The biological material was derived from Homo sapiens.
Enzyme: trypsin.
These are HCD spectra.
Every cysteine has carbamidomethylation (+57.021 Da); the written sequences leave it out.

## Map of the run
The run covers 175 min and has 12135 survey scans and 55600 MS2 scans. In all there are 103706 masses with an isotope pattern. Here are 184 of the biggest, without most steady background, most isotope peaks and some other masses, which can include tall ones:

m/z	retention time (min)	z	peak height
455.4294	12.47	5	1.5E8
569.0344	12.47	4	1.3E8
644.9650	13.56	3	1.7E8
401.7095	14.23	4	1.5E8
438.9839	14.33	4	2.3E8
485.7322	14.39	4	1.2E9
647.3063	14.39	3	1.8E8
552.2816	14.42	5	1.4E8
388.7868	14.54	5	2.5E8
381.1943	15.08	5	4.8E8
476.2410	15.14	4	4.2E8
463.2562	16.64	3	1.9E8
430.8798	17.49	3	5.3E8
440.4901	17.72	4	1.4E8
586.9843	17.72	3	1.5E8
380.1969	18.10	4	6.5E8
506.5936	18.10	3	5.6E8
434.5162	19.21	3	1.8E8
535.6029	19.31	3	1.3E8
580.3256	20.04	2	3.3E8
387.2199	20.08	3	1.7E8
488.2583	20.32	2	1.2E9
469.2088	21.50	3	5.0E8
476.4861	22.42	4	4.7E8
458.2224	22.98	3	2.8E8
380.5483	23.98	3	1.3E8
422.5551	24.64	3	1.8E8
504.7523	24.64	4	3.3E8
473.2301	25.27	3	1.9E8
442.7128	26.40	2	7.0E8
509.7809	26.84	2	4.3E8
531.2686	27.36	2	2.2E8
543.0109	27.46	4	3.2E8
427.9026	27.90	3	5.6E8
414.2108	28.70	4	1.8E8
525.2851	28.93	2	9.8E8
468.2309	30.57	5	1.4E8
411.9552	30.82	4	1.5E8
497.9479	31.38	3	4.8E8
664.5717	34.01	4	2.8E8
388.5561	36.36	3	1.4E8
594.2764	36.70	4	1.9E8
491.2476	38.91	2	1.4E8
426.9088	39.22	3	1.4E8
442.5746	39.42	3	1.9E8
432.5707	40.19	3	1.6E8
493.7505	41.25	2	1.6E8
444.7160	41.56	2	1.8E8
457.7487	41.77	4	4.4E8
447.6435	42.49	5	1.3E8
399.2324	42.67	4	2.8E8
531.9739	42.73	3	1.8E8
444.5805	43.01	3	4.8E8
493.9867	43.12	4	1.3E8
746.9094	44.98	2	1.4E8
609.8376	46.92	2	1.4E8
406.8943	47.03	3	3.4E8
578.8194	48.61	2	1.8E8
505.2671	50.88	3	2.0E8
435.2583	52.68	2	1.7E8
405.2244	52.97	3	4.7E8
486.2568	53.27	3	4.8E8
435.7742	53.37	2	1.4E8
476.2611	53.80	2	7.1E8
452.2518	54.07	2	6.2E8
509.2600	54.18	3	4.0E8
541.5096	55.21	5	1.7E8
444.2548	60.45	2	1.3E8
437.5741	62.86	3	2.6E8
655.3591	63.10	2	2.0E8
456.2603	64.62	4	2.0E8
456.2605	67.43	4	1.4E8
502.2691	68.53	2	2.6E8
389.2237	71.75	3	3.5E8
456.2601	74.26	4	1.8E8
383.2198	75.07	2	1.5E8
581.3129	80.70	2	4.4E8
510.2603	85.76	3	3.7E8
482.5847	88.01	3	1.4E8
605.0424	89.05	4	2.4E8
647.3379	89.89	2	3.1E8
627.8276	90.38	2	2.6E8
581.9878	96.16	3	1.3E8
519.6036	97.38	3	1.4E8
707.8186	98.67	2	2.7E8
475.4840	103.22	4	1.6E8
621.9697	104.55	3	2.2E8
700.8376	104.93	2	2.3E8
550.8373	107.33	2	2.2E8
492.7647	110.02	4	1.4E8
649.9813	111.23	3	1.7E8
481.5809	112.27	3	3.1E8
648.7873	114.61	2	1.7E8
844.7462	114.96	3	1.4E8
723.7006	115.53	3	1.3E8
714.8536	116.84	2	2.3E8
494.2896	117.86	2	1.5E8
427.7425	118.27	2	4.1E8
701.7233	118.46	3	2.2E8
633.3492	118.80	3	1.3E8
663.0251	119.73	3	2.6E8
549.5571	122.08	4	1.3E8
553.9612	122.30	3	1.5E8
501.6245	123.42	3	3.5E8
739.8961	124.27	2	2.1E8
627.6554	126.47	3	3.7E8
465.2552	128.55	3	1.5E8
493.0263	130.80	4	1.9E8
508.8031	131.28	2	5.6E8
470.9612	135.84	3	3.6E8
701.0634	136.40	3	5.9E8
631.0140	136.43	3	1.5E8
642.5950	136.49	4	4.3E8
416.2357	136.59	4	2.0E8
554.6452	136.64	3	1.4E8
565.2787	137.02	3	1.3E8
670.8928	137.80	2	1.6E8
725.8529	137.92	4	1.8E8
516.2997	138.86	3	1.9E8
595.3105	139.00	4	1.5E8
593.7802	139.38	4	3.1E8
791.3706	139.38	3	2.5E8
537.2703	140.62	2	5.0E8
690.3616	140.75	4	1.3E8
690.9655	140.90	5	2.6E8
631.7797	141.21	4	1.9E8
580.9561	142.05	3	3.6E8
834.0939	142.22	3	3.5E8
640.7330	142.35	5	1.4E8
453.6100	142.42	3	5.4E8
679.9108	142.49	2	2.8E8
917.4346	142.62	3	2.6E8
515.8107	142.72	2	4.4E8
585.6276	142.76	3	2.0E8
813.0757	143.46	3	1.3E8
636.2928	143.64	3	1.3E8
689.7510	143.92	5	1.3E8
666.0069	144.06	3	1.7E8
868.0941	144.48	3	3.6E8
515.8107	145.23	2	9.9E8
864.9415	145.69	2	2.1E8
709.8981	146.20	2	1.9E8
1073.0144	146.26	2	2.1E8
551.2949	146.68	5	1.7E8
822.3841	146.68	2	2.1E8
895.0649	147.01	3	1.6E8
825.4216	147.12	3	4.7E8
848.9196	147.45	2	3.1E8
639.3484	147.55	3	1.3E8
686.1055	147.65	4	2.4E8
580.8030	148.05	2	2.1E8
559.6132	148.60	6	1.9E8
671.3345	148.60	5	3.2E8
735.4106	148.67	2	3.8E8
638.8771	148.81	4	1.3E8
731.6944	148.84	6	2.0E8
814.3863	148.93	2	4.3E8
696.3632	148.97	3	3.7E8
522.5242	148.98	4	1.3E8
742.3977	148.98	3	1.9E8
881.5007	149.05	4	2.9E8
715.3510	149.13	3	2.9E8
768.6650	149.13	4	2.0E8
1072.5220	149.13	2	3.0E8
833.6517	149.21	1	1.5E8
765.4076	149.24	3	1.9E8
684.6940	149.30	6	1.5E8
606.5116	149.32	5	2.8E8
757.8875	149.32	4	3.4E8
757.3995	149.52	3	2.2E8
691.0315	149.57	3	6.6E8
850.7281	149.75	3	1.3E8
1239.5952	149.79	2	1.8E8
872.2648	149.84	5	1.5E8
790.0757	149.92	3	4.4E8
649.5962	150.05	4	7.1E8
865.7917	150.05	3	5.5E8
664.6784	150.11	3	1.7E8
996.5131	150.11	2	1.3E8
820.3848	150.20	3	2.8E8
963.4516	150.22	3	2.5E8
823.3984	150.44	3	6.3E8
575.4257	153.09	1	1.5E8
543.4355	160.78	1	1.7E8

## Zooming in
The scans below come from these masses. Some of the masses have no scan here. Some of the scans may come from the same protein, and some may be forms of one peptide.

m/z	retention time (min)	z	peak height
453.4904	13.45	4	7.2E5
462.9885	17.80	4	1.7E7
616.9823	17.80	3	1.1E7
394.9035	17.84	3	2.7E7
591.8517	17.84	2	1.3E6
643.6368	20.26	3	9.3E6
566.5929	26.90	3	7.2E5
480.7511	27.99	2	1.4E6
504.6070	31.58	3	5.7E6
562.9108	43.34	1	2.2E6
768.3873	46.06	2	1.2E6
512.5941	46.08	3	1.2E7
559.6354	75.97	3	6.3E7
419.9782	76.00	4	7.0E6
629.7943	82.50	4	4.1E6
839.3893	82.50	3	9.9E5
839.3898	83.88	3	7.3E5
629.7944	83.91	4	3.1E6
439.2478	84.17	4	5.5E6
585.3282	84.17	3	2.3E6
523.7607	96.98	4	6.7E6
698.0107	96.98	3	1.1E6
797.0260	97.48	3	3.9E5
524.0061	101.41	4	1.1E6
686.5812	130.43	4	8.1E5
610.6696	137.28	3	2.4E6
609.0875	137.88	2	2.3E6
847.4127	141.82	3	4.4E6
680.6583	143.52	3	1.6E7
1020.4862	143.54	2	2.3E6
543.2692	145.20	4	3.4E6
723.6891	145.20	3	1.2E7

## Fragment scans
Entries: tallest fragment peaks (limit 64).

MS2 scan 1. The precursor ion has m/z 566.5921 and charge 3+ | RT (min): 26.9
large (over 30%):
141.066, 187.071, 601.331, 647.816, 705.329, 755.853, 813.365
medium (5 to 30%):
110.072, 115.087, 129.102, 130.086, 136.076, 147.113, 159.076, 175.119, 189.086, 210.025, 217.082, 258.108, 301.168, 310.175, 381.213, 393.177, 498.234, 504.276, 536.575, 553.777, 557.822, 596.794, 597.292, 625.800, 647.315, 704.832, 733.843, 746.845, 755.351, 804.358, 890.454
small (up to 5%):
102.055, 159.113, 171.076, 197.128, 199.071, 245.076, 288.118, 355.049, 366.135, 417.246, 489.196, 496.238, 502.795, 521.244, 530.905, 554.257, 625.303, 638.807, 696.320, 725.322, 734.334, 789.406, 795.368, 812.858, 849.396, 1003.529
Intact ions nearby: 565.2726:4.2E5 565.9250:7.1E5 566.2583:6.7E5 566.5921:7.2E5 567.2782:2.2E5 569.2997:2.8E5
Candidate: ADTDTSCRSTPSLER via the M+2 peak
Conf.: 0.99
Protein: IQ motif and SEC7 domain-containing protein 1 (IQSEC1, Q6DN90)
Assigned peaks: 755.853 is y13²⁺ M+1; 647.816 is y11²⁺ M+1; 705.329 is y12²⁺ M+1; 601.331 is y5; 813.365 is y14²⁺ M+1; 187.071 is b2; 159.076 is a2; 597.292 is y10²⁺ M+1; 804.358 is y14-NH3²⁺; 647.315 is y11²⁺; 175.119 is y1; 755.351 is y13²⁺; 704.832 is y12²⁺; 301.168 is y5²⁺; 746.845 is y13-NH3²⁺; 596.794 is y10²⁺; 504.276 is y4; 812.858 is y14²⁺; 696.320 is y12-NH3²⁺; 288.118 is b3; 638.807 is y11-NH3²⁺; 417.246 is y3; 789.406 is y7; 102.055 is imm(E)

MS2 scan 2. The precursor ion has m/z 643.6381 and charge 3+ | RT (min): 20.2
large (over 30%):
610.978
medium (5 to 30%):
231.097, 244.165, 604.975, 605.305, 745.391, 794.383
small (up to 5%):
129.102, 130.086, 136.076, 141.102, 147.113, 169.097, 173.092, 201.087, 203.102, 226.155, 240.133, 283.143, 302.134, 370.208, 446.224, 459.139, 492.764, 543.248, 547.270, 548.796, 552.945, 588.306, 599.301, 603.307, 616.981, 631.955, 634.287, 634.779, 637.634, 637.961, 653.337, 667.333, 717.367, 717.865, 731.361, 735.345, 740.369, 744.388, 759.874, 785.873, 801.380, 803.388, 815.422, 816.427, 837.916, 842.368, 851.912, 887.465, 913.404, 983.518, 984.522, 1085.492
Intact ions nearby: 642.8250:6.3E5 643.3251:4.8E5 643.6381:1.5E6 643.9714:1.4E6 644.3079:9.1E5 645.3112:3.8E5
Candidate: RQSAYERSLGGQQGS(+79.97)PK
Conf.: 0.99
Protein: IQ motif and SEC7 domain-containing protein 1 (IQSEC1, Q6DN90)
Assigned peaks: 610.978 is prec-H3PO4³⁺; 794.383 is b15-H3PO4²⁺; 244.165 is y2; 637.961 is prec-NH3³⁺; 731.361 is b13²⁺; 129.102 is y1-H2O; 667.333 is b12²⁺; 147.113 is y1; 759.874 is b14²⁺; 226.155 is y2-H2O; 446.224 is b7²⁺; 637.634 is prec-H2O³⁺; 136.076 is imm(Y); 370.208 is y4-H3PO4; 740.369 is y8-H3PO4; 130.086 is y1-NH3; 735.345 is b6; 548.796 is y11-H3PO4²⁺; 837.916 is y16-H3PO4²⁺; 603.307 is b11²⁺

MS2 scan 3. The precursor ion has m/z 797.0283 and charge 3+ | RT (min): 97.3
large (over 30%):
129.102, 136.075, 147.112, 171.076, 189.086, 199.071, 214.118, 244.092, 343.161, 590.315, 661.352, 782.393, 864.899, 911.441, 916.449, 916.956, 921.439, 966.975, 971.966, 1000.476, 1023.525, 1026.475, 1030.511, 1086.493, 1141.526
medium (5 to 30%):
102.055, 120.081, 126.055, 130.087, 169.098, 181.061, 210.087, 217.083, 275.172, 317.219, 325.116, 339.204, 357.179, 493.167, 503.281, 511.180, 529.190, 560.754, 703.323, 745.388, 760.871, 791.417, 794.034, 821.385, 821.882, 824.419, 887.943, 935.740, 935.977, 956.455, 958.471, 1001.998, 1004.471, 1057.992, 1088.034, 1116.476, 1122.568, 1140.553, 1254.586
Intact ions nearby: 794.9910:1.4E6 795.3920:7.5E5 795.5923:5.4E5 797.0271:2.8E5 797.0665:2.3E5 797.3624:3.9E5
Candidate: ESGN(+0.98)GTLSRACLDDSYASGEGLK via the M+1 peak
Conf.: 0.90
Protein: IQ motif and SEC7 domain-containing protein 1 (IQSEC1, Q6DN90)
Assigned peaks: 661.352 is y7; 1086.493 is y21²⁺; 590.315 is y6; 136.075 is imm(Y); 129.102 is y1-H2O; 147.112 is y1; 864.899 is y16²⁺; 1000.476 is y19²⁺; 244.092 is internal GEG; 911.441 is y9; 921.439 is y17²⁺; 199.071 is b2-H2O; 189.086 is a2; 1026.475 is y10; 971.966 is y18²⁺; 130.087 is y1-NH3; 824.419 is y8; 1057.992 is y20²⁺; 317.219 is y3; 956.455 is b10-H2O; 821.882 is y15²⁺ M+1; 529.190 is b6-H2O; 503.281 is y5; 1116.476 is b11-H2O; 1254.586 is y12; 217.083 is b2; 102.055 is a1; 821.385 is y15²⁺; 357.179 is internal GEGL

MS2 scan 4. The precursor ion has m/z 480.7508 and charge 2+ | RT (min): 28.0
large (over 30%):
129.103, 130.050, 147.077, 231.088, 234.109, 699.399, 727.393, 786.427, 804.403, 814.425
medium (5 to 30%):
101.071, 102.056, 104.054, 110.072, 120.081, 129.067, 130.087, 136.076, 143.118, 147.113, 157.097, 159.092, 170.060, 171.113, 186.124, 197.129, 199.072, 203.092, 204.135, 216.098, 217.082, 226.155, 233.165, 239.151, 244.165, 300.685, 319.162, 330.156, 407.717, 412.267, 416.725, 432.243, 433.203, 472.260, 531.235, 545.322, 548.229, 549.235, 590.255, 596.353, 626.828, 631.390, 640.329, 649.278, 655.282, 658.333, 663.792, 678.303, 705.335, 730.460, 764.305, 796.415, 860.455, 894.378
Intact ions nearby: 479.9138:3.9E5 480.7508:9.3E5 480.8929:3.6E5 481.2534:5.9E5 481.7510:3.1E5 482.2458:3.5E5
Candidate: GVVRPSMSQ
Conf.: 0.99
Protein: IQ motif and SEC7 domain-containing protein 1 (IQSEC1, Q6DN90)
Assigned peaks: 129.103 is a2; 147.077 is y1; 130.050 is y1-NH3; 699.399 is a7; 727.393 is b7; 814.425 is b8; 234.109 is y2; 786.427 is a8; 804.403 is y7; 412.267 is b4; 217.082 is y2-NH3; 796.415 is b8-H2O; 157.097 is b2; 596.353 is b6; 705.335 is y6; 101.071 is imm(Q); 104.054 is imm(M); 216.098 is y2-H2O; 549.235 is y5; 407.717 is b8²⁺; 129.067 is y1-H2O

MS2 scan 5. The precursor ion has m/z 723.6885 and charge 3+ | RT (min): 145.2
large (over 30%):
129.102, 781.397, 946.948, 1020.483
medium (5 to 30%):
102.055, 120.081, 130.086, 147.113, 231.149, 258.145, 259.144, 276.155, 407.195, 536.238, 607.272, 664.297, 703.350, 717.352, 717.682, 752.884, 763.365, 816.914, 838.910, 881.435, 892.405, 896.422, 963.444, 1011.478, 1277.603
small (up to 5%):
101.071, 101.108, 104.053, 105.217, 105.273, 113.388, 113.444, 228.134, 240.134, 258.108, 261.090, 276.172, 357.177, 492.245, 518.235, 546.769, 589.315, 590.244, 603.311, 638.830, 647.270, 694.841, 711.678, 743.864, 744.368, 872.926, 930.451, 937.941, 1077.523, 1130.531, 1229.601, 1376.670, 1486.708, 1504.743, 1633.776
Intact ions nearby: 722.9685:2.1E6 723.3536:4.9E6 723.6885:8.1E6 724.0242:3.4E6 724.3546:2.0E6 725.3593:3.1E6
Candidate: KFTDDLRESIAEVQEMEK via the M+1 peak
Conf.: 0.99
Protein: IQ motif and SEC7 domain-containing protein 1 (IQSEC1, Q6DN90)
Assigned peaks: 129.102 is y1-H2O; 1020.483 is y17²⁺; 946.948 is b16²⁺; 781.397 is y13²⁺; 717.682 is prec-NH3³⁺; 147.113 is y1; 407.195 is y3; 607.272 is b5; 130.086 is y1-NH3; 703.350 is b12²⁺; 838.910 is y14²⁺; 258.145 is y2-H2O; 963.444 is y8; 763.365 is y6; 120.081 is imm(F); 276.155 is y2; 881.435 is b15²⁺; 536.238 is y4; 896.422 is y15²⁺; 752.884 is b13²⁺; 664.297 is y5; 717.352 is prec-H2O³⁺; 1011.478 is b17²⁺; 892.405 is y7; 259.144 is b2-NH3; 102.055 is imm(E); 816.914 is b14²⁺; 276.172 is b2; 258.108 is internal QE; 104.053 is imm(M); 101.108 is a1; 937.941 is b16-H2O²⁺; 638.830 is b11²⁺; 492.245 is b4; 590.244 is b5-NH3; 101.071 is imm(Q); 872.926 is b15-NH3²⁺; 694.841 is b12-NH3²⁺; 546.769 is b9²⁺; 261.090 is internal EM; 647.270 is y5-NH3; 228.134 is internal VQ; 603.311 is b10²⁺; 357.177 is internal EVQ; 744.368 is b13-NH3²⁺

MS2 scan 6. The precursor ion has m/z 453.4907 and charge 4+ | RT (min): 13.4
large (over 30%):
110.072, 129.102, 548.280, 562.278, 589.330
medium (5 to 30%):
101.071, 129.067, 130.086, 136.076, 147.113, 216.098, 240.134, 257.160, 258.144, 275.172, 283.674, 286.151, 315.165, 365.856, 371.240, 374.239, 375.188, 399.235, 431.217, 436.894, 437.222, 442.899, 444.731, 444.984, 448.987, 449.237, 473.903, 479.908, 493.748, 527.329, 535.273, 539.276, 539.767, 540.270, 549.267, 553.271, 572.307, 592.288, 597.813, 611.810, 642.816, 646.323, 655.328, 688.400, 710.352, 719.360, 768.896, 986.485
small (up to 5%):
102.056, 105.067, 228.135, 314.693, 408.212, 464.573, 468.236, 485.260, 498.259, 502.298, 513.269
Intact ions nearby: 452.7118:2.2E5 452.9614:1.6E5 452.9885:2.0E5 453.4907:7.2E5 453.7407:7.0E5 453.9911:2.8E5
Candidate: RELKTNEDHVSQVQK
Conf.: 0.99
Protein: IQ motif and SEC7 domain-containing protein 1 (IQSEC1, Q6DN90)
Assigned peaks: 562.278 is b9²⁺; 129.102 is y1-H2O; 589.330 is y5; 110.072 is imm(H); 147.113 is y1; 130.086 is y1-NH3; 493.748 is b8²⁺; 553.271 is b9-H2O²⁺; 101.071 is imm(Q); 719.360 is b12²⁺; 399.235 is b3; 527.329 is b4; 216.098 is internal TN; 611.810 is b10²⁺; 375.188 is b9³⁺; 479.908 is b12³⁺; 286.151 is b2; 449.237 is prec-NH3⁴⁺; 448.987 is prec-H2O⁴⁺; 646.323 is b11-H2O²⁺; 258.144 is y2-NH3; 437.222 is b11³⁺; 655.328 is b11²⁺; 371.240 is a3; 275.172 is y2; 374.239 is y3; 642.816 is y11²⁺; 688.400 is y6; 710.352 is b12-H2O²⁺; 592.288 is y10²⁺; 257.160 is y2-H2O; 315.165 is internal VSQ; 535.273 is y9²⁺; 986.485 is b8; 572.307 is y5-NH3; 768.896 is b13²⁺; 502.298 is y4; 314.693 is b5²⁺; 228.135 is internal QV; 408.212 is b10³⁺; 102.056 is imm(E)

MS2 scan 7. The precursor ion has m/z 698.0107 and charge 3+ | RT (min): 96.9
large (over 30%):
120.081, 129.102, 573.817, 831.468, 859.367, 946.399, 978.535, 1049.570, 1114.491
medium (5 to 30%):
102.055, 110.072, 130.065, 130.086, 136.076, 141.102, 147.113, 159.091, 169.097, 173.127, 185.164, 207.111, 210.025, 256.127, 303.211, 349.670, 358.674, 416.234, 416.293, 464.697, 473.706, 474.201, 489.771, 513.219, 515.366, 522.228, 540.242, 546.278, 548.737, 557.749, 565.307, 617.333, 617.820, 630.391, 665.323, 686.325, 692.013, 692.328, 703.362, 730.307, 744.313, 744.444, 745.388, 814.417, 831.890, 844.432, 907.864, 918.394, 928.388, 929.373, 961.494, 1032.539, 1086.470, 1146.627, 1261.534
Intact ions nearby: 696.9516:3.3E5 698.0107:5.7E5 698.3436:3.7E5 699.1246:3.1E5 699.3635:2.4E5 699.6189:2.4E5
Candidate: EARNSWDSPAFSNDVIRK
Conf.: 0.99
Protein: IQ motif and SEC7 domain-containing protein 1 (IQSEC1, Q6DN90)
Assigned peaks: 120.081 is imm(F); 946.399 is b8; 831.468 is y7; 859.367 is b7; 978.535 is y8; 573.817 is y10²⁺; 1114.491 is b10; 129.102 is y1-H2O; 1049.570 is y9; 928.388 is b8-H2O; 1146.627 is y10; 489.771 is y8²⁺; 515.366 is y4; 169.097 is internal PA; 617.333 is y11²⁺; 630.391 is y5; 147.113 is y1; 557.749 is b10²⁺; 416.234 is y7²⁺; 522.228 is b9²⁺; 159.091 is imm(W); 464.697 is b8-H2O²⁺; 473.706 is b8²⁺; 130.086 is y1-NH3; 692.013 is prec-H2O³⁺; 565.307 is y10-NH3²⁺; 141.102 is internal PA-CO; 303.211 is y2; 416.293 is y3; 513.219 is b9-H2O²⁺; 692.328 is prec-NH3³⁺; 929.373 is b8-NH3; 102.055 is a1; 256.127 is internal SPA; 548.737 is b10-H2O²⁺; 1032.539 is y9-NH3

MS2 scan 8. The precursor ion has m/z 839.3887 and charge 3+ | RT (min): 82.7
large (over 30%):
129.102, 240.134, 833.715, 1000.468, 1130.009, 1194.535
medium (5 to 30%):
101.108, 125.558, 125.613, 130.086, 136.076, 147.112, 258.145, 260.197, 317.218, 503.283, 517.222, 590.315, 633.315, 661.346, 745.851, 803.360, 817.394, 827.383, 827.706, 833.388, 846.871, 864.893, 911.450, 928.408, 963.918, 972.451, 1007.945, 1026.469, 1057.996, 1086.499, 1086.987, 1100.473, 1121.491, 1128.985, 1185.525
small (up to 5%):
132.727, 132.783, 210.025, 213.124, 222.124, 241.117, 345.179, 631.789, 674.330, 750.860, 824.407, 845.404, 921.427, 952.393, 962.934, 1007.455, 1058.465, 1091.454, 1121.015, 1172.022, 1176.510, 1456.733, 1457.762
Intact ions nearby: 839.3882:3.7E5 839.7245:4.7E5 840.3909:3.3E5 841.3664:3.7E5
Candidate: KESGN(+0.98)GTLSRACLDDSYASGEGLK
Conf.: 0.99
Protein: IQ motif and SEC7 domain-containing protein 1 (IQSEC1, Q6DN90)
Assigned peaks: 1130.009 is y22²⁺; 129.102 is y1-H2O; 833.715 is prec-NH3³⁺; 1194.535 is y23²⁺; 1000.468 is y19²⁺; 240.134 is b2-H2O; 833.388 is prec-H2O³⁺; 317.218 is y3; 1185.525 is b23²⁺; 147.112 is y1; 911.450 is y9; 517.222 is b5; 803.360 is b15²⁺; 1026.469 is y10; 258.145 is b2; 1128.985 is b22²⁺; 1086.499 is y21²⁺; 130.086 is y1-NH3; 590.315 is y6; 661.346 is y7; 864.893 is y16²⁺; 1121.491 is y22-NH3²⁺; 745.851 is b14²⁺; 503.283 is y5; 928.408 is b17²⁺; 136.076 is imm(Y); 260.197 is y2; 1100.473 is b21²⁺; 963.918 is b18²⁺; 1057.996 is y20²⁺; 846.871 is b16²⁺; 101.108 is a1; 241.117 is b2-NH3; 1176.510 is b23-H2O²⁺; 1121.015 is y22-H2O²⁺; 631.789 is b12²⁺; 1007.455 is b19²⁺; 1091.454 is b21-H2O²⁺; 824.407 is y8; 921.427 is y17²⁺; 345.179 is b3

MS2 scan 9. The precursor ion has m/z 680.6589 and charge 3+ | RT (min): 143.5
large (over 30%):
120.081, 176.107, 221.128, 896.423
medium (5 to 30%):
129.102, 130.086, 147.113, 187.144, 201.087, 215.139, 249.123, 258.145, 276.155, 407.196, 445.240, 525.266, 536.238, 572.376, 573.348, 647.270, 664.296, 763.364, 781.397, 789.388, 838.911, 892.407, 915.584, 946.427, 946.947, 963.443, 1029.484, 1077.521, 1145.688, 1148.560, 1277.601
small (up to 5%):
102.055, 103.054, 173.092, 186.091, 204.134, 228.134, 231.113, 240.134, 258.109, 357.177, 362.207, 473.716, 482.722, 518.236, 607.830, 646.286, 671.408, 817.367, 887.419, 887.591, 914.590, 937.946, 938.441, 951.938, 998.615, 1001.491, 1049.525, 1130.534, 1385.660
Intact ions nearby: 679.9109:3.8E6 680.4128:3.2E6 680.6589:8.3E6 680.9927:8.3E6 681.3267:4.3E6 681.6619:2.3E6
Candidate: FTDDLRESIAEVQEMEK
Conf.: 0.99
Protein: IQ motif and SEC7 domain-containing protein 1 (IQSEC1, Q6DN90)
Assigned peaks: 120.081 is imm(F); 896.423 is y15²⁺; 221.128 is a2; 946.947 is y16²⁺; 781.397 is y13²⁺; 963.443 is y8; 763.364 is y6; 892.407 is y7; 249.123 is b2; 147.113 is y1; 664.296 is y5; 407.196 is y3; 129.102 is y1-H2O; 536.238 is y4; 838.911 is y14²⁺; 276.155 is y2; 647.270 is y5-NH3; 130.086 is y1-NH3; 1077.521 is b9; 946.427 is b8-H2O; 1277.601 is b11; 258.145 is y2-H2O; 201.087 is internal AE; 1148.560 is b10; 102.055 is imm(E); 473.716 is b8-H2O²⁺; 1049.525 is a9; 258.109 is internal QE; 938.441 is y16-H2O²⁺ M+1; 173.092 is internal AE-CO; 887.419 is y15-H2O²⁺; 357.177 is internal EVQ; 231.113 is b2-H2O; 482.722 is b8²⁺; 228.134 is internal VQ; 646.286 is y5-H2O; 937.946 is y16-H2O²⁺

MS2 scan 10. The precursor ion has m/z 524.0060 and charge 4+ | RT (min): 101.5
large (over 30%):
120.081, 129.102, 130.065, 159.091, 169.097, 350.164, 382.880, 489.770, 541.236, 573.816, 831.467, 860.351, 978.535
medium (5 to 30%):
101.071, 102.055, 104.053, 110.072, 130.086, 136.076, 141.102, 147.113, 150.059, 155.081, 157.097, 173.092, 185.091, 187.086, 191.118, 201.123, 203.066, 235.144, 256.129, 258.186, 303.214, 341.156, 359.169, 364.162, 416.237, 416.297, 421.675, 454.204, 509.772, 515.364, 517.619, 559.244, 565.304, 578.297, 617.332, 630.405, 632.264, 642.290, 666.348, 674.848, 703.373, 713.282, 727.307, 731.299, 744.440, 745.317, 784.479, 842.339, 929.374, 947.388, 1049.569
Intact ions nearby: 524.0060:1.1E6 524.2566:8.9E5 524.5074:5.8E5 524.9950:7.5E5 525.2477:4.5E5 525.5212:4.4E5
Compared with scan 7, the neutral mass is about 0.98 Da heavier. The peaks in common include scan 7's y4, y7, y7²⁺, y8, y8²⁺, y9, y10²⁺ and y11²⁺. Shifted by that mass: scan 7's b7 to 860.351, b8 to 947.388.
Candidate: EARN(+0.98)SWDSPAFSNDVIRK
Conf.: 0.95
Protein: IQ motif and SEC7 domain-containing protein 1 (IQSEC1, Q6DN90)
Assigned peaks: 573.816 is y10²⁺; 120.081 is imm(F); 159.091 is imm(W); 831.467 is y7; 860.351 is b7; 382.880 is y10³⁺; 978.535 is y8; 169.097 is internal PA; 541.236 is b5-H2O; 489.770 is y8²⁺; 129.102 is y1-H2O; 359.169 is internal RN(+0.98)S; 416.297 is y3; 141.102 is internal PA-CO; 1049.569 is y9; 147.113 is y1; 842.339 is b7-H2O; 617.332 is y11²⁺; 515.364 is y4; 744.440 is y6; 130.086 is y1-NH3; 559.244 is b5; 947.388 is b8; 102.055 is a1; 727.307 is b6-H2O; 364.162 is b6-H2O²⁺; 303.214 is y2; 157.097 is internal SP-CO; 929.374 is b8-H2O; 256.129 is internal SPA; 416.237 is y7²⁺; 674.848 is y12²⁺; 203.066 is internal N(+0.98)S; 565.304 is y10-NH3²⁺; 454.204 is b4-H2O; 185.091 is internal SP; 745.317 is b6; 632.264 is internal PAFSND; 341.156 is internal RN(+0.98)S-H2O; 421.675 is b7-H2O²⁺; 173.092 is a2; 258.186 is y4²⁺

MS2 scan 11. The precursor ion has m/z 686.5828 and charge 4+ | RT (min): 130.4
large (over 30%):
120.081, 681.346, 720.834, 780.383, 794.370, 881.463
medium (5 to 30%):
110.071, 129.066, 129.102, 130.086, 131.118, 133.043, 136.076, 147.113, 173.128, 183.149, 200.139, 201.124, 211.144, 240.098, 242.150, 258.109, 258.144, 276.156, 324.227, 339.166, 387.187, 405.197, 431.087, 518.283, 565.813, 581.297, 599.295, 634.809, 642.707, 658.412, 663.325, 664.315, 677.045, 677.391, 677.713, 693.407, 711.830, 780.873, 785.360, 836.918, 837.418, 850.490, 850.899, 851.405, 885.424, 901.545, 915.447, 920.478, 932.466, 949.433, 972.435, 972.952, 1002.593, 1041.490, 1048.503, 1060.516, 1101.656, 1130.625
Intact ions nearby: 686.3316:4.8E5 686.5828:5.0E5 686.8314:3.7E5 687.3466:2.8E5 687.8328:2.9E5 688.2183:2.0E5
Candidate: MRVAGTASGTQHAGDFICTVYLEEK via the M+2 peak
Conf.: 0.99
Protein: Arf-GAP with Rho-GAP domain, ANK repeat and PH domain-containing protein 1 (ARAP1, Q96P48)
Assigned peaks: 720.834 is b15²⁺; 794.370 is b16²⁺; 681.346 is y5; 120.081 is imm(F); 881.463 is y7; 133.043 is imm(C(cam)); 1041.490 is y8; 851.405 is b17²⁺ M+1; 136.076 is imm(Y); 147.113 is y1; 850.899 is b17²⁺; 129.102 is y1-H2O; 518.283 is y4; 110.071 is imm(H); 276.156 is y2; 599.295 is b12²⁺; 634.809 is b13²⁺; 932.466 is b10; 405.197 is y3; 387.187 is y3-H2O; 130.086 is y1-NH3; 258.144 is b5²⁺; 173.128 is internal TV-CO; 972.952 is b19-NH3²⁺; 1060.516 is b11; 663.325 is b14²⁺; 129.066 is internal AG; 201.124 is internal TV; 711.830 is b15-H2O²⁺; 785.360 is b16-H2O²⁺; 915.447 is b10-NH3; 664.315 is y5-NH3; 972.435 is b19-H2O²⁺

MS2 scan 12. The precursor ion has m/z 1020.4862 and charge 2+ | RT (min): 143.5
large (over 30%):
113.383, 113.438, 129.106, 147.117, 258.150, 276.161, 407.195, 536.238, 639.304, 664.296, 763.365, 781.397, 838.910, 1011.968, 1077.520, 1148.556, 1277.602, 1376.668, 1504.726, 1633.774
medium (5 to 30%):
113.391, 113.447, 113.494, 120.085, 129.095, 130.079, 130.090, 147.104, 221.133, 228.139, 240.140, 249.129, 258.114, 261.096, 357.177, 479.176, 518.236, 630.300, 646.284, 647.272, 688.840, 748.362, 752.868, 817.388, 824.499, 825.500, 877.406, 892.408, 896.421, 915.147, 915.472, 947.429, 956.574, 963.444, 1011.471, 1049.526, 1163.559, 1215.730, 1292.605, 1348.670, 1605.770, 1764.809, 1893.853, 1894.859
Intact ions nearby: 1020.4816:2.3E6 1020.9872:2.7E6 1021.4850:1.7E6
The same neutral mass as scan 9, in a different charge state and at about the same time. The peaks in common include scan 9's y4, y5, y6, y7, y8, y13²⁺, y14²⁺ and y15²⁺.
Candidate: FTDDLRESIAEVQEMEK
Conf.: 0.99
Protein: IQ motif and SEC7 domain-containing protein 1 (IQSEC1, Q6DN90)
Assigned peaks: 781.397 is y13²⁺; 1277.602 is b11; 407.195 is y3; 1376.668 is b12; 536.238 is y4; 1011.968 is prec-NH3²⁺; 1633.774 is b14; 664.296 is y5; 763.365 is y6; 1077.520 is b9; 1504.726 is b13; 838.910 is y14²⁺; 1148.556 is b10; 639.304 is b11²⁺; 1011.471 is prec-H2O²⁺; 963.444 is y8; 817.388 is b14²⁺; 647.272 is y5-NH3; 1764.809 is b15; 1894.859 is b16 M+1; 357.177 is internal EVQ; 892.408 is y7; 1893.853 is b16; 752.868 is b13²⁺; 748.362 is b6; 1049.526 is a9; 646.284 is y5-H2O; 1348.670 is a12; 1163.559 is y10; 479.176 is b4; 1292.605 is y11; 1605.770 is a14; 947.429 is b16²⁺; 630.300 is b11-H2O²⁺; 877.406 is b7; 688.840 is b12²⁺; 896.421 is y15²⁺

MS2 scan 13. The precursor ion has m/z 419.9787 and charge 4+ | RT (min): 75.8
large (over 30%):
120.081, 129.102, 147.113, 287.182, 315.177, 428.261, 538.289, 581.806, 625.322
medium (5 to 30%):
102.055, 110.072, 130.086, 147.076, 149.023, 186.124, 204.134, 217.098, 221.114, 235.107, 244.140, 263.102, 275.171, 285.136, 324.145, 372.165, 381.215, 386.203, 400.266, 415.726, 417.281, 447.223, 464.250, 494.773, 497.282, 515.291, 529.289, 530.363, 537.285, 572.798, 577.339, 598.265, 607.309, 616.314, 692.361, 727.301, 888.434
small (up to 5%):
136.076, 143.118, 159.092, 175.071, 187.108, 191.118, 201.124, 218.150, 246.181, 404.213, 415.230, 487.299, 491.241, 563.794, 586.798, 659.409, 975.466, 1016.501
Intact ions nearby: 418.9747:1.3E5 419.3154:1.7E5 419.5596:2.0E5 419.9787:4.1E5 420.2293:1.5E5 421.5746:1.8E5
Candidate: RSALSSSLRDLSEAGK
Conf.: 0.99
Protein: IQ motif and SEC7 domain-containing protein 1 (IQSEC1, Q6DN90)
Assigned peaks: 315.177 is b3; 129.102 is y1-H2O; 428.261 is b4; 581.806 is y11²⁺; 538.289 is y10²⁺; 625.322 is y12²⁺; 287.182 is a3; 147.113 is y1; 275.171 is y3; 130.086 is y1-NH3; 204.134 is y2; 400.266 is a4; 102.055 is imm(E); 497.282 is b5-H2O; 494.773 is y9²⁺; 515.291 is b5; 186.124 is y2-H2O; 244.140 is b2; 537.285 is b10²⁺; 147.076 is internal SS-CO; 616.314 is y12-H2O²⁺; 572.798 is y11-H2O²⁺; 529.289 is y10-H2O²⁺; 386.203 is y4-H2O; 491.241 is y5; 175.071 is internal SS; 487.299 is a5; 404.213 is y4; 201.124 is internal LS; 187.108 is y2-NH3

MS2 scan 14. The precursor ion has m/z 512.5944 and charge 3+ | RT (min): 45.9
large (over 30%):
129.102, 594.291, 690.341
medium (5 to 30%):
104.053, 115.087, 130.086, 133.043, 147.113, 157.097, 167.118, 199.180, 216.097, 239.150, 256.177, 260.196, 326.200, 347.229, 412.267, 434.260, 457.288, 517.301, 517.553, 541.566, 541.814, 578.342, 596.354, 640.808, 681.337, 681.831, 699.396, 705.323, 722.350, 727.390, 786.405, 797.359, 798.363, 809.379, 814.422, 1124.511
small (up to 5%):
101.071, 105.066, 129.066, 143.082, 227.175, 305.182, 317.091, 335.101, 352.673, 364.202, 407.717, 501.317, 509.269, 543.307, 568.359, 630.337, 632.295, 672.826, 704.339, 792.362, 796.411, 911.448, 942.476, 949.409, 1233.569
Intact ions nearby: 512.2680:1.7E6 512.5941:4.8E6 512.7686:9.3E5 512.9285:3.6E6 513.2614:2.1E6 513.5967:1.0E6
Compared with scan 4, the neutral mass is about 575.27 Da heavier. The peaks in common include that scan's b2, b4, b6, b7, b8 and b8²⁺. Moved by the same mass: scan 4's y1 to 722.350 (y6 here), y2 to 809.379 (y7 here), y5 to 1124.511 (y10 here).
Candidate: GVVRPSMSQCSSLK
Conf.: 0.99
Protein: IQ motif and SEC7 domain-containing protein 1 (IQSEC1, Q6DN90)
Assigned peaks: 129.102 is a2; 690.341 is y12²⁺; 594.291 is y5; 596.354 is b6; 809.379 is y7; 147.113 is y1; 157.097 is b2; 727.390 is b7; 681.831 is y12-NH3²⁺; 104.053 is imm(M); 434.260 is y4; 699.396 is a7; 705.323 is y6-NH3; 681.337 is y12-H2O²⁺; 722.350 is y6; 130.086 is y1-NH3; 640.808 is y11²⁺; 412.267 is b4; 578.342 is b6-H2O; 256.177 is internal VR; 260.196 is y2; 133.043 is imm(C(cam)); 1124.511 is y10; 347.229 is y3; 814.422 is b8; 216.097 is internal SQ; 101.071 is imm(Q); 796.411 is b8-H2O; 568.359 is a6; 317.091 is internal CSS-H2O; 407.717 is b8²⁺; 792.362 is y7-NH3; 942.476 is b9; 632.295 is y11-NH3²⁺; 704.339 is y6-H2O; 352.673 is y6-H2O²⁺; 335.101 is internal CSS; 364.202 is b7²⁺

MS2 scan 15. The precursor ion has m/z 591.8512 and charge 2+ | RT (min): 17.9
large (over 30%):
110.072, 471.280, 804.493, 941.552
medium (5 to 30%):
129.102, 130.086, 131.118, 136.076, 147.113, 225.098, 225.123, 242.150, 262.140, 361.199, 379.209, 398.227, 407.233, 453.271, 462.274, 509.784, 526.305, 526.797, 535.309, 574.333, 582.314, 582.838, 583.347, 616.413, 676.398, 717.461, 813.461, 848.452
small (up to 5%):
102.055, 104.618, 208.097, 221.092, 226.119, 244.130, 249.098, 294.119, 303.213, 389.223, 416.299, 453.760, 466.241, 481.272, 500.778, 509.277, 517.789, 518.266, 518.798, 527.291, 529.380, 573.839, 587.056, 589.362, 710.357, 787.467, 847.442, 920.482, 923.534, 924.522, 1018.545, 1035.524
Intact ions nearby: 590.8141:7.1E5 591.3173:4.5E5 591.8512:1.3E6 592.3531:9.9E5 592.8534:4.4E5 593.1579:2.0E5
Candidate: LQHSTSILRK
Conf.: 0.99
Protein: IQ motif and SEC7 domain-containing protein 1 (IQSEC1, Q6DN90)
Assigned peaks: 471.280 is y8²⁺; 941.552 is y8; 804.493 is y7; 110.072 is imm(H); 462.274 is y8-H2O²⁺; 379.209 is b3; 717.461 is y6; 526.797 is y9-NH3²⁺; 129.102 is y1-H2O; 242.150 is b2; 526.305 is y9-H2O²⁺; 147.113 is y1; 225.098 is internal HS; 225.123 is b2-NH3; 616.413 is y5; 535.309 is y9²⁺; 130.086 is y1-NH3; 361.199 is b3-H2O; 518.798 is b9²⁺; 466.241 is b4; 923.534 is y8-H2O; 303.213 is y2; 924.522 is y8-NH3; 529.380 is y4; 416.299 is y3; 787.467 is y7-NH3

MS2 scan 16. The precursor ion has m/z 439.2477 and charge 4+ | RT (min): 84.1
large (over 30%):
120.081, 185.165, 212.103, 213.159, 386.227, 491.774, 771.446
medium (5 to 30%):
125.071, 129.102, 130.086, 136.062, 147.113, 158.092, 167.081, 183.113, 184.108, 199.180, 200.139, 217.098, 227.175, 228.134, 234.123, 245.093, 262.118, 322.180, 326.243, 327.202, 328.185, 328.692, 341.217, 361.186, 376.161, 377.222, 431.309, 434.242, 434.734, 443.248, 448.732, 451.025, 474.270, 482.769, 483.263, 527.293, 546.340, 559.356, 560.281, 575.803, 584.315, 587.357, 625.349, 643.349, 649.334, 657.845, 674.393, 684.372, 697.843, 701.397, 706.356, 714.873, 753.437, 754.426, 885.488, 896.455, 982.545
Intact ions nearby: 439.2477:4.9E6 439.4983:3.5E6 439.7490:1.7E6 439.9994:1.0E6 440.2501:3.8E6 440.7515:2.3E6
Candidate: VLINFNAPNPQDRKK
Conf.: 0.99
Protein: IQ motif and SEC7 domain-containing protein 1 (IQSEC1, Q6DN90)
Assigned peaks: 491.774 is y8²⁺; 771.446 is y6; 120.081 is imm(F); 212.103 is internal PN; 386.227 is y6²⁺; 213.159 is b2; 185.165 is a2; 443.248 is y7²⁺; 527.293 is y9²⁺; 262.118 is internal NF; 228.134 is internal IN; 328.185 is y8³⁺; 184.108 is internal PN-CO; 199.180 is internal LI-CO; 584.315 is y10²⁺; 706.356 is y12-NH3²⁺; 129.102 is y1-H2O; 431.309 is y3; 885.488 is y7; 587.357 is b5; 483.263 is y8-NH3²⁺; 147.113 is y1; 377.222 is y6-H2O²⁺; 326.243 is b3; 482.769 is y8-H2O²⁺; 234.123 is internal NF-CO; 982.545 is y8; 434.734 is y7-NH3²⁺; 649.334 is y11-NH3²⁺; 575.803 is y10-NH3²⁺; 674.393 is y5; 684.372 is b6-NH3; 376.161 is internal NFN; 701.397 is b6; 754.426 is b7-H2O; 130.086 is y1-NH3; 328.692 is y5-H2O²⁺; 753.437 is y6-H2O; 546.340 is y4; 559.356 is a5; 341.217 is internal LIN; 227.175 is internal LI; 714.873 is y12²⁺; 657.845 is y11²⁺; 434.242 is y7-H2O²⁺; 200.139 is internal IN-CO

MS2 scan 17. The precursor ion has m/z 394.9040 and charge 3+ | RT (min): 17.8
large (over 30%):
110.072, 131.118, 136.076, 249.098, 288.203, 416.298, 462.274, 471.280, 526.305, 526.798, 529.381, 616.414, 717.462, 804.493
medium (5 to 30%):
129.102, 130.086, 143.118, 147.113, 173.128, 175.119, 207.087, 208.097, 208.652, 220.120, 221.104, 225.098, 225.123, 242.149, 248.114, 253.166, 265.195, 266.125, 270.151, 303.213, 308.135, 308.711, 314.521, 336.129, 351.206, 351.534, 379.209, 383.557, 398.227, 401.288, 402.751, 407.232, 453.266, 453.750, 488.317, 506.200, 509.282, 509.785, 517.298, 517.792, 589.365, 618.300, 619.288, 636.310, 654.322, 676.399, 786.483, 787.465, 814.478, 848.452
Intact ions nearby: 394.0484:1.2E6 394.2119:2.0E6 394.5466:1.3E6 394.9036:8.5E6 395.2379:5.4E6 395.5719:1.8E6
Same neutral mass as scan 15, in a different charge state and at about the same time. The peaks in common include scan 15's y1, y2, y3, y4, y5, y6, y7 and y8²⁺.
Candidate: LQHSTSILRK
Conf.: 0.99
Protein: IQ motif and SEC7 domain-containing protein 1 (IQSEC1, Q6DN90)
Assigned peaks: 110.072 is imm(H); 416.298 is y3; 471.280 is y8²⁺; 804.493 is y7; 526.798 is y9-NH3²⁺; 616.414 is y5; 462.274 is y8-H2O²⁺; 526.305 is y9-H2O²⁺; 529.381 is y4; 717.462 is y6; 225.098 is internal HS; 129.102 is y1-H2O; 242.149 is b2; 147.113 is y1; 636.310 is b6-H2O; 303.213 is y2; 379.209 is b3; 225.123 is b2-NH3; 130.086 is y1-NH3; 402.751 is y7²⁺; 654.322 is b6; 207.087 is internal HS-H2O; 266.125 is internal QH; 265.195 is y4²⁺; 314.521 is y8³⁺; 786.483 is y7-H2O; 308.711 is y5²⁺; 787.465 is y7-NH3; 208.652 is y3²⁺

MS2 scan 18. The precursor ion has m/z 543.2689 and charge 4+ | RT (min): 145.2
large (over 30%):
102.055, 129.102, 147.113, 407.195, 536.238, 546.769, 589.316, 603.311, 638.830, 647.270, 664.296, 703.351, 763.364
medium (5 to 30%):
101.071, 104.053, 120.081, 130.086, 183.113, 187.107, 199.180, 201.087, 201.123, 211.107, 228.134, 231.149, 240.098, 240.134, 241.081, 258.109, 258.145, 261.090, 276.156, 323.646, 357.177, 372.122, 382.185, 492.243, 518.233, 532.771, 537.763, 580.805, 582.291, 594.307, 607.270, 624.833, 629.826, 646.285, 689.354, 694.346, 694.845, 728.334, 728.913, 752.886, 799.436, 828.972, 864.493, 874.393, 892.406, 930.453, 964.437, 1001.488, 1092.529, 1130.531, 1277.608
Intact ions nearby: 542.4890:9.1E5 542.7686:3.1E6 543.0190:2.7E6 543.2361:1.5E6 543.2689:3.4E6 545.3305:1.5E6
Candidate: KFTDDLRESIAEVQEMEK via the M+2 peak
Conf.: 0.99
Protein: IQ motif and SEC7 domain-containing protein 1 (IQSEC1, Q6DN90)
Assigned peaks: 129.102 is y1-H2O; 703.351 is b12²⁺; 638.830 is b11²⁺; 603.311 is b10²⁺; 647.270 is y5-NH3; 664.296 is y5; 546.769 is b9²⁺; 536.238 is y4; 102.055 is imm(E); 147.113 is y1; 763.364 is y6; 407.195 is y3; 130.086 is y1-NH3; 258.145 is y2-H2O; 276.156 is y2; 646.285 is y5-H2O; 120.081 is imm(F); 101.071 is imm(Q); 594.307 is b10-H2O²⁺; 201.087 is internal AE; 183.113 is internal SI-H2O; 537.763 is b9-H2O²⁺; 258.109 is internal QE; 323.646 is y5-H2O²⁺; 892.406 is y7; 607.270 is b5; 261.090 is internal EM; 694.845 is b12-H2O²⁺ M+1; 874.393 is y7-H2O; 104.053 is imm(M); 694.346 is b12-H2O²⁺; 228.134 is internal VQ; 752.886 is b13²⁺; 240.098 is internal QE-H2O; 629.826 is b11-H2O²⁺; 201.123 is internal SI; 1092.529 is b9; 357.177 is internal EVQ; 492.243 is b4; 382.185 is y6²⁺

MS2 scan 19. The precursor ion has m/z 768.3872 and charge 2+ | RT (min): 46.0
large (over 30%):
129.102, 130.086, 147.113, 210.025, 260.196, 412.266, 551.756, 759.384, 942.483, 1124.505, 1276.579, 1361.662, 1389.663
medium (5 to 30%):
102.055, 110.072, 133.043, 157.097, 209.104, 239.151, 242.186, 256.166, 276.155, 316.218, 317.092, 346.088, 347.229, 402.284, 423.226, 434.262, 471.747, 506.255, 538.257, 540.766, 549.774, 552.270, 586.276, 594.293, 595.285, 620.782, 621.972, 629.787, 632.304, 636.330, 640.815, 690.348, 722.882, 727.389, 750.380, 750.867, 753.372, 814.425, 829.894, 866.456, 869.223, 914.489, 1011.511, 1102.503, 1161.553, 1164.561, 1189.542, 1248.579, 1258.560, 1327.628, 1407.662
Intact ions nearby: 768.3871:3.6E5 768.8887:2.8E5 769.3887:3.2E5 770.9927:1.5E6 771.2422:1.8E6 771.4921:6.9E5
Same neutral mass as scan 14, at another charge and at about the same time. Recurring here: that scan's y1, y2, y3, y4, y5, y10, y11²⁺ and y12²⁺.
Candidate: GVVRPSMSQCSSLK
Conf.: 0.99
Protein: IQ motif and SEC7 domain-containing protein 1 (IQSEC1, Q6DN90)
Assigned peaks: 147.113 is y1; 129.102 is a2; 1276.579 is b12; 1389.663 is b13; 1124.505 is y10; 942.483 is b9; 412.266 is b4; 130.086 is y1-NH3; 759.384 is prec-H2O²⁺; 260.196 is y2; 1361.662 is y12-H2O; 551.756 is b10²⁺; 347.229 is y3; 1102.503 is b10; 594.293 is y5; 434.262 is y4; 1189.542 is b11; 727.389 is b7; 1248.579 is a12; 133.043 is imm(C(cam)); 471.747 is b9²⁺; 157.097 is b2; 1258.560 is b12-H2O; 629.787 is b12-H2O²⁺; 814.425 is b8; 690.348 is y12²⁺; 1161.553 is a11; 256.166 is b3; 914.489 is a9; 640.815 is y11²⁺; 632.304 is y11-NH3²⁺; 586.276 is b11-H2O²⁺; 242.186 is y2-H2O; 595.285 is b11²⁺

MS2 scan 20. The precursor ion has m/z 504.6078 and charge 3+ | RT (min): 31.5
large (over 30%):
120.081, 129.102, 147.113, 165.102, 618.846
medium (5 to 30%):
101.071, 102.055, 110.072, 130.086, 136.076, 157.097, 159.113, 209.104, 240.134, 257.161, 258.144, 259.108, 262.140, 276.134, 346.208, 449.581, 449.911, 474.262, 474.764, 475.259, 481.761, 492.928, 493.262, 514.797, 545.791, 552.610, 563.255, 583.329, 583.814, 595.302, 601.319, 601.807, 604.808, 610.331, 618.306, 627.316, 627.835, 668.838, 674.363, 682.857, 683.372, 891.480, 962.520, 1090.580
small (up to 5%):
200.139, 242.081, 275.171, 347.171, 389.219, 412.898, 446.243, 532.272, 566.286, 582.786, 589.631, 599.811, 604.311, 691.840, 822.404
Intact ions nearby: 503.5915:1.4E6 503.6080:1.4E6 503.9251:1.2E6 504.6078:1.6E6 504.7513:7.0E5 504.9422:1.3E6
Candidate: FQAHIRVQGEAQK
Conf.: 0.99
Protein: IQ motif and SEC7 domain-containing protein 1 (IQSEC1, Q6DN90) (or a close relative)
Assigned peaks: 120.081 is imm(F); 618.846 is y11²⁺; 129.102 is y1-H2O; 147.113 is y1; 130.086 is y1-NH3; 276.134 is b2; 583.329 is y10²⁺; 514.797 is y9²⁺; 674.363 is y12-NH3²⁺; 101.071 is imm(Q); 259.108 is b2-NH3; 110.072 is imm(H); 258.144 is y2-NH3; 346.208 is y3; 257.161 is y2-H2O; 209.104 is internal AH; 102.055 is imm(E); 412.898 is y11³⁺; 275.171 is y2; 389.219 is y10³⁺; 532.272 is y5; 347.171 is b3

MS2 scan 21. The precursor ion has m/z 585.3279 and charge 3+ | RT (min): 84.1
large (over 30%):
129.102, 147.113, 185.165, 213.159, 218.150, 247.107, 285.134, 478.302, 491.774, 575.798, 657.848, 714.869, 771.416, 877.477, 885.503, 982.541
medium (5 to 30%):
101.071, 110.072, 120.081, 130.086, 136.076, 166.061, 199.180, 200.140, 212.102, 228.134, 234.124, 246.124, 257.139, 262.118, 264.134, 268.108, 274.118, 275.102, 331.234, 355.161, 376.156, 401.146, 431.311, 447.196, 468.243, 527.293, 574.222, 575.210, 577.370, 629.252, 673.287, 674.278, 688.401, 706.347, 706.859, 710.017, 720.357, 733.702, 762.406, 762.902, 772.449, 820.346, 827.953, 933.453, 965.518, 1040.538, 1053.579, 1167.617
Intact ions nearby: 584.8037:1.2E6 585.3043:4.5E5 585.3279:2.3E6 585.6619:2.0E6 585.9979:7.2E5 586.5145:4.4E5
Same neutral mass as scan 16, in a different charge state and at about the same time. The peaks in common include that scan's b2, y1, y3, y8, y8²⁺, y9²⁺, y11²⁺ and y12²⁺.
Candidate: VLINFNAPNPQDRKK
Conf.: 0.99
Protein: IQ motif and SEC7 domain-containing protein 1 (IQSEC1, Q6DN90)
Assigned peaks: 185.165 is a2; 771.416 is y13²⁺; 575.798 is y10-NH3²⁺; 213.159 is b2; 714.869 is y12²⁺; 982.541 is y8; 147.113 is y1; 129.102 is y1-H2O; 657.848 is y11²⁺; 491.774 is y8²⁺; 120.081 is imm(F); 262.118 is internal NF; 130.086 is y1-NH3; 228.134 is internal IN; 827.953 is y14²⁺; 762.902 is y13-NH3²⁺; 431.311 is y3; 527.293 is y9²⁺; 1053.579 is y9; 447.196 is internal NFNA; 200.140 is internal IN-CO; 965.518 is b9-H2O; 212.102 is internal PN; 762.406 is y13-H2O²⁺; 1167.617 is y10; 234.124 is internal NF-CO; 101.071 is imm(Q)
Probable second peptide in the scan: QYGNEVFLAK, 2+, precursor 584.80. Ions: 218.150 is y2; 331.234 is y3; 478.302 is y4; 577.370 is y5; 877.477 is y8; 1040.538 is y9

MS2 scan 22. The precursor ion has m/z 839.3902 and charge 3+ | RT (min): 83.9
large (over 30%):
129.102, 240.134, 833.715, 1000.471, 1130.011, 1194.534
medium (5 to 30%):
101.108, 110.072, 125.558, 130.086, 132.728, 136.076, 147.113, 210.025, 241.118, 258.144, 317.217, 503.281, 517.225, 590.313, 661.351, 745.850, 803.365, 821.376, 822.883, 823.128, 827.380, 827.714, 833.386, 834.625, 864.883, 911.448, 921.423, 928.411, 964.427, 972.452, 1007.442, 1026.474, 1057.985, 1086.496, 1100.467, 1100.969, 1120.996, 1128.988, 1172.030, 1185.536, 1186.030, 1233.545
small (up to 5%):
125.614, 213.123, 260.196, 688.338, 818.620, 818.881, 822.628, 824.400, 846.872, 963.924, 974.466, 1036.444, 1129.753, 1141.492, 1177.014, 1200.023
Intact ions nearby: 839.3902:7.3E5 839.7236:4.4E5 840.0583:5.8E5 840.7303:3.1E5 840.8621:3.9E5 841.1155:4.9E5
The same precursor as scan 8. Recurring here: that scan's y10, y16²⁺, y17²⁺, y19²⁺, y20²⁺, y21²⁺, y22²⁺ and y23²⁺.
Candidate: KESGN(+0.98)GTLSRACLDDSYASGEGLK
Conf.: 0.99
Protein: IQ motif and SEC7 domain-containing protein 1 (IQSEC1, Q6DN90)
Assigned peaks: 1130.011 is y22²⁺; 129.102 is y1-H2O; 1194.534 is y23²⁺; 833.715 is prec-NH3³⁺; 1000.471 is y19²⁺; 240.134 is b2-H2O; 833.386 is prec-H2O³⁺; 317.217 is y3; 1186.030 is y23-NH3²⁺; 147.113 is y1; 517.225 is b5; 911.448 is y9; 745.850 is b14²⁺; 1086.496 is y21²⁺; 803.365 is b15²⁺; 258.144 is b2; 1026.474 is y10; 1128.988 is b22²⁺; 1185.536 is b23²⁺; 590.313 is y6; 130.086 is y1-NH3; 661.351 is y7; 1100.969 is b21²⁺ M+1; 1120.996 is y22-H2O²⁺; 503.281 is y5; 1057.985 is y20²⁺; 964.427 is b18²⁺ M+1; 241.118 is b2-NH3; 136.076 is imm(Y); 1007.442 is b19²⁺; 864.883 is y16²⁺; 921.423 is y17²⁺; 1100.467 is b21²⁺; 928.411 is b17²⁺; 101.108 is a1; 821.376 is y15²⁺; 846.872 is b16²⁺; 963.924 is b18²⁺; 1177.014 is b23-NH3²⁺; 688.338 is b13²⁺; 260.196 is y2; 1141.492 is y11; 824.400 is y8

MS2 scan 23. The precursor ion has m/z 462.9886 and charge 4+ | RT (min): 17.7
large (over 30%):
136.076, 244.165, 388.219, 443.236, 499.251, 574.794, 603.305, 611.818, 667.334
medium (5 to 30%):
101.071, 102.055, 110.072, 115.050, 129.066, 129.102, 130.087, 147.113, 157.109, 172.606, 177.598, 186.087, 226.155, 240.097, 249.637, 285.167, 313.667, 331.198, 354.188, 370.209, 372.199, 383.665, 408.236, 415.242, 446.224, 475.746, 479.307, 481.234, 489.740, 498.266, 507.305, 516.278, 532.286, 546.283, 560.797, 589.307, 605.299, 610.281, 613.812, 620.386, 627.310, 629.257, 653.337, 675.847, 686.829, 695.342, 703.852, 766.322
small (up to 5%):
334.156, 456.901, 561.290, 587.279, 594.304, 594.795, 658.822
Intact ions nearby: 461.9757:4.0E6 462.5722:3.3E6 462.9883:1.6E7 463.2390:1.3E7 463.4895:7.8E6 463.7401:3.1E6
Compared with scan 2, the neutral mass is about 79.97 Da lighter. Shared peaks include scan 2's b7²⁺, b11²⁺, b12²⁺, y1 and y2.
Candidate: RQSAYERSLGGQQGSPK
Conf.: 0.99
Protein: IQ motif and SEC7 domain-containing protein 1 (IQSEC1, Q6DN90)
Assigned peaks: 603.305 is b11²⁺; 244.165 is y2; 574.794 is b10²⁺; 667.334 is b12²⁺; 136.076 is imm(Y); 388.219 is y4; 443.236 is b4; 499.251 is y5-NH3; 372.199 is b3; 370.209 is y4-H2O; 516.278 is y5; 489.740 is b8²⁺; 546.283 is b9²⁺; 129.102 is y1-H2O; 147.113 is y1; 101.071 is imm(Q); 226.155 is y2-H2O; 446.224 is b7²⁺; 695.342 is y13-NH3²⁺; 354.188 is b3-H2O; 331.198 is y3; 498.266 is y5-H2O; 285.167 is b2; 415.242 is a4; 177.598 is b3-H2O²⁺; 186.087 is internal GQ; 130.087 is y1-NH3; 627.310 is y6-NH3; 613.812 is y12-NH3²⁺; 115.050 is internal GG; 249.637 is y5-H2O²⁺; 703.852 is y13²⁺; 102.055 is imm(E); 313.667 is y6-H2O²⁺; 594.795 is b11-NH3²⁺; 594.304 is b11-H2O²⁺; 658.822 is b12-NH3²⁺

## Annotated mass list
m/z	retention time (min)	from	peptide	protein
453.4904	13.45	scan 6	RELKTNEDHVSQVQK	IQSEC1
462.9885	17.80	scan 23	RQSAYERSLGGQQGSPK	IQSEC1
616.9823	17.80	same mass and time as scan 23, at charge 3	RQSAYERSLGGQQGSPK	IQSEC1
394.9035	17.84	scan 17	LQHSTSILRK	IQSEC1
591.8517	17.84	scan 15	LQHSTSILRK	IQSEC1
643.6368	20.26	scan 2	RQSAYERSLGGQQGS(+79.97)PK	IQSEC1
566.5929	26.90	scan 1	ADTDTSCRSTPSLER via the M+2 peak	IQSEC1
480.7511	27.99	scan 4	GVVRPSMSQ	IQSEC1
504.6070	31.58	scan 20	FQAHIRVQGEAQK	IQSEC1 (or a close relative)
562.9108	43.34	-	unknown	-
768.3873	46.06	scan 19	GVVRPSMSQCSSLK	IQSEC1
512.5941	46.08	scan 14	GVVRPSMSQCSSLK	IQSEC1
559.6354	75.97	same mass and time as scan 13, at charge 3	RSALSSSLRDLSEAGK	IQSEC1
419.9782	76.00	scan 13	RSALSSSLRDLSEAGK	IQSEC1
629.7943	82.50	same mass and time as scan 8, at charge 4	KESGN(+0.98)GTLSRACLDDSYASGEGLK	IQSEC1
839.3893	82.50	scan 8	KESGN(+0.98)GTLSRACLDDSYASGEGLK	IQSEC1
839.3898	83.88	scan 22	KESGN(+0.98)GTLSRACLDDSYASGEGLK	IQSEC1
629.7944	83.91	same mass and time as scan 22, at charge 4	KESGN(+0.98)GTLSRACLDDSYASGEGLK	IQSEC1
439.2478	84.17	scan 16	VLINFNAPNPQDRKK	IQSEC1
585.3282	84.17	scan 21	VLINFNAPNPQDRKK	IQSEC1
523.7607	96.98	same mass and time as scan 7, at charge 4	EARNSWDSPAFSNDVIRK	IQSEC1
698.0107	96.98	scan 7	EARNSWDSPAFSNDVIRK	IQSEC1
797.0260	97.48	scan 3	ESGN(+0.98)GTLSRACLDDSYASGEGLK via the M+1 peak	IQSEC1
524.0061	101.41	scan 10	EARN(+0.98)SWDSPAFSNDVIRK	IQSEC1
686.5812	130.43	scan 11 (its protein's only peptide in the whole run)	MRVAGTASGTQHAGDFICTVYLEEK via the M+2 peak	ARAP1 (rests on one peptide)
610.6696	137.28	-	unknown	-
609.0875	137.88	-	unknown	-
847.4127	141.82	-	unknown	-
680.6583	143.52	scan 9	FTDDLRESIAEVQEMEK	IQSEC1
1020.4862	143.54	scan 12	FTDDLRESIAEVQEMEK	IQSEC1
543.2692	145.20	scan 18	KFTDDLRESIAEVQEMEK via the M+2 peak	IQSEC1
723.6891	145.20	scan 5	KFTDDLRESIAEVQEMEK via the M+1 peak	IQSEC1

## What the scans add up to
- Scans 1, 2, 3, 4, 5, 6, 7, 8, 9, 10, 12, 13, 14, 15, 16, 17, 18, 19, 20, 21, 22 and 23: 14 peptides of IQ motif and SEC7 domain-containing protein 1 (IQSEC1, Q6DN90). These scans cover residues 84-93, 353-367, 403-419, 508-525, 611-623, 710-724, 838-869 and 881-934 of its 963 residues. 1 of the peptides could also come from a close relative.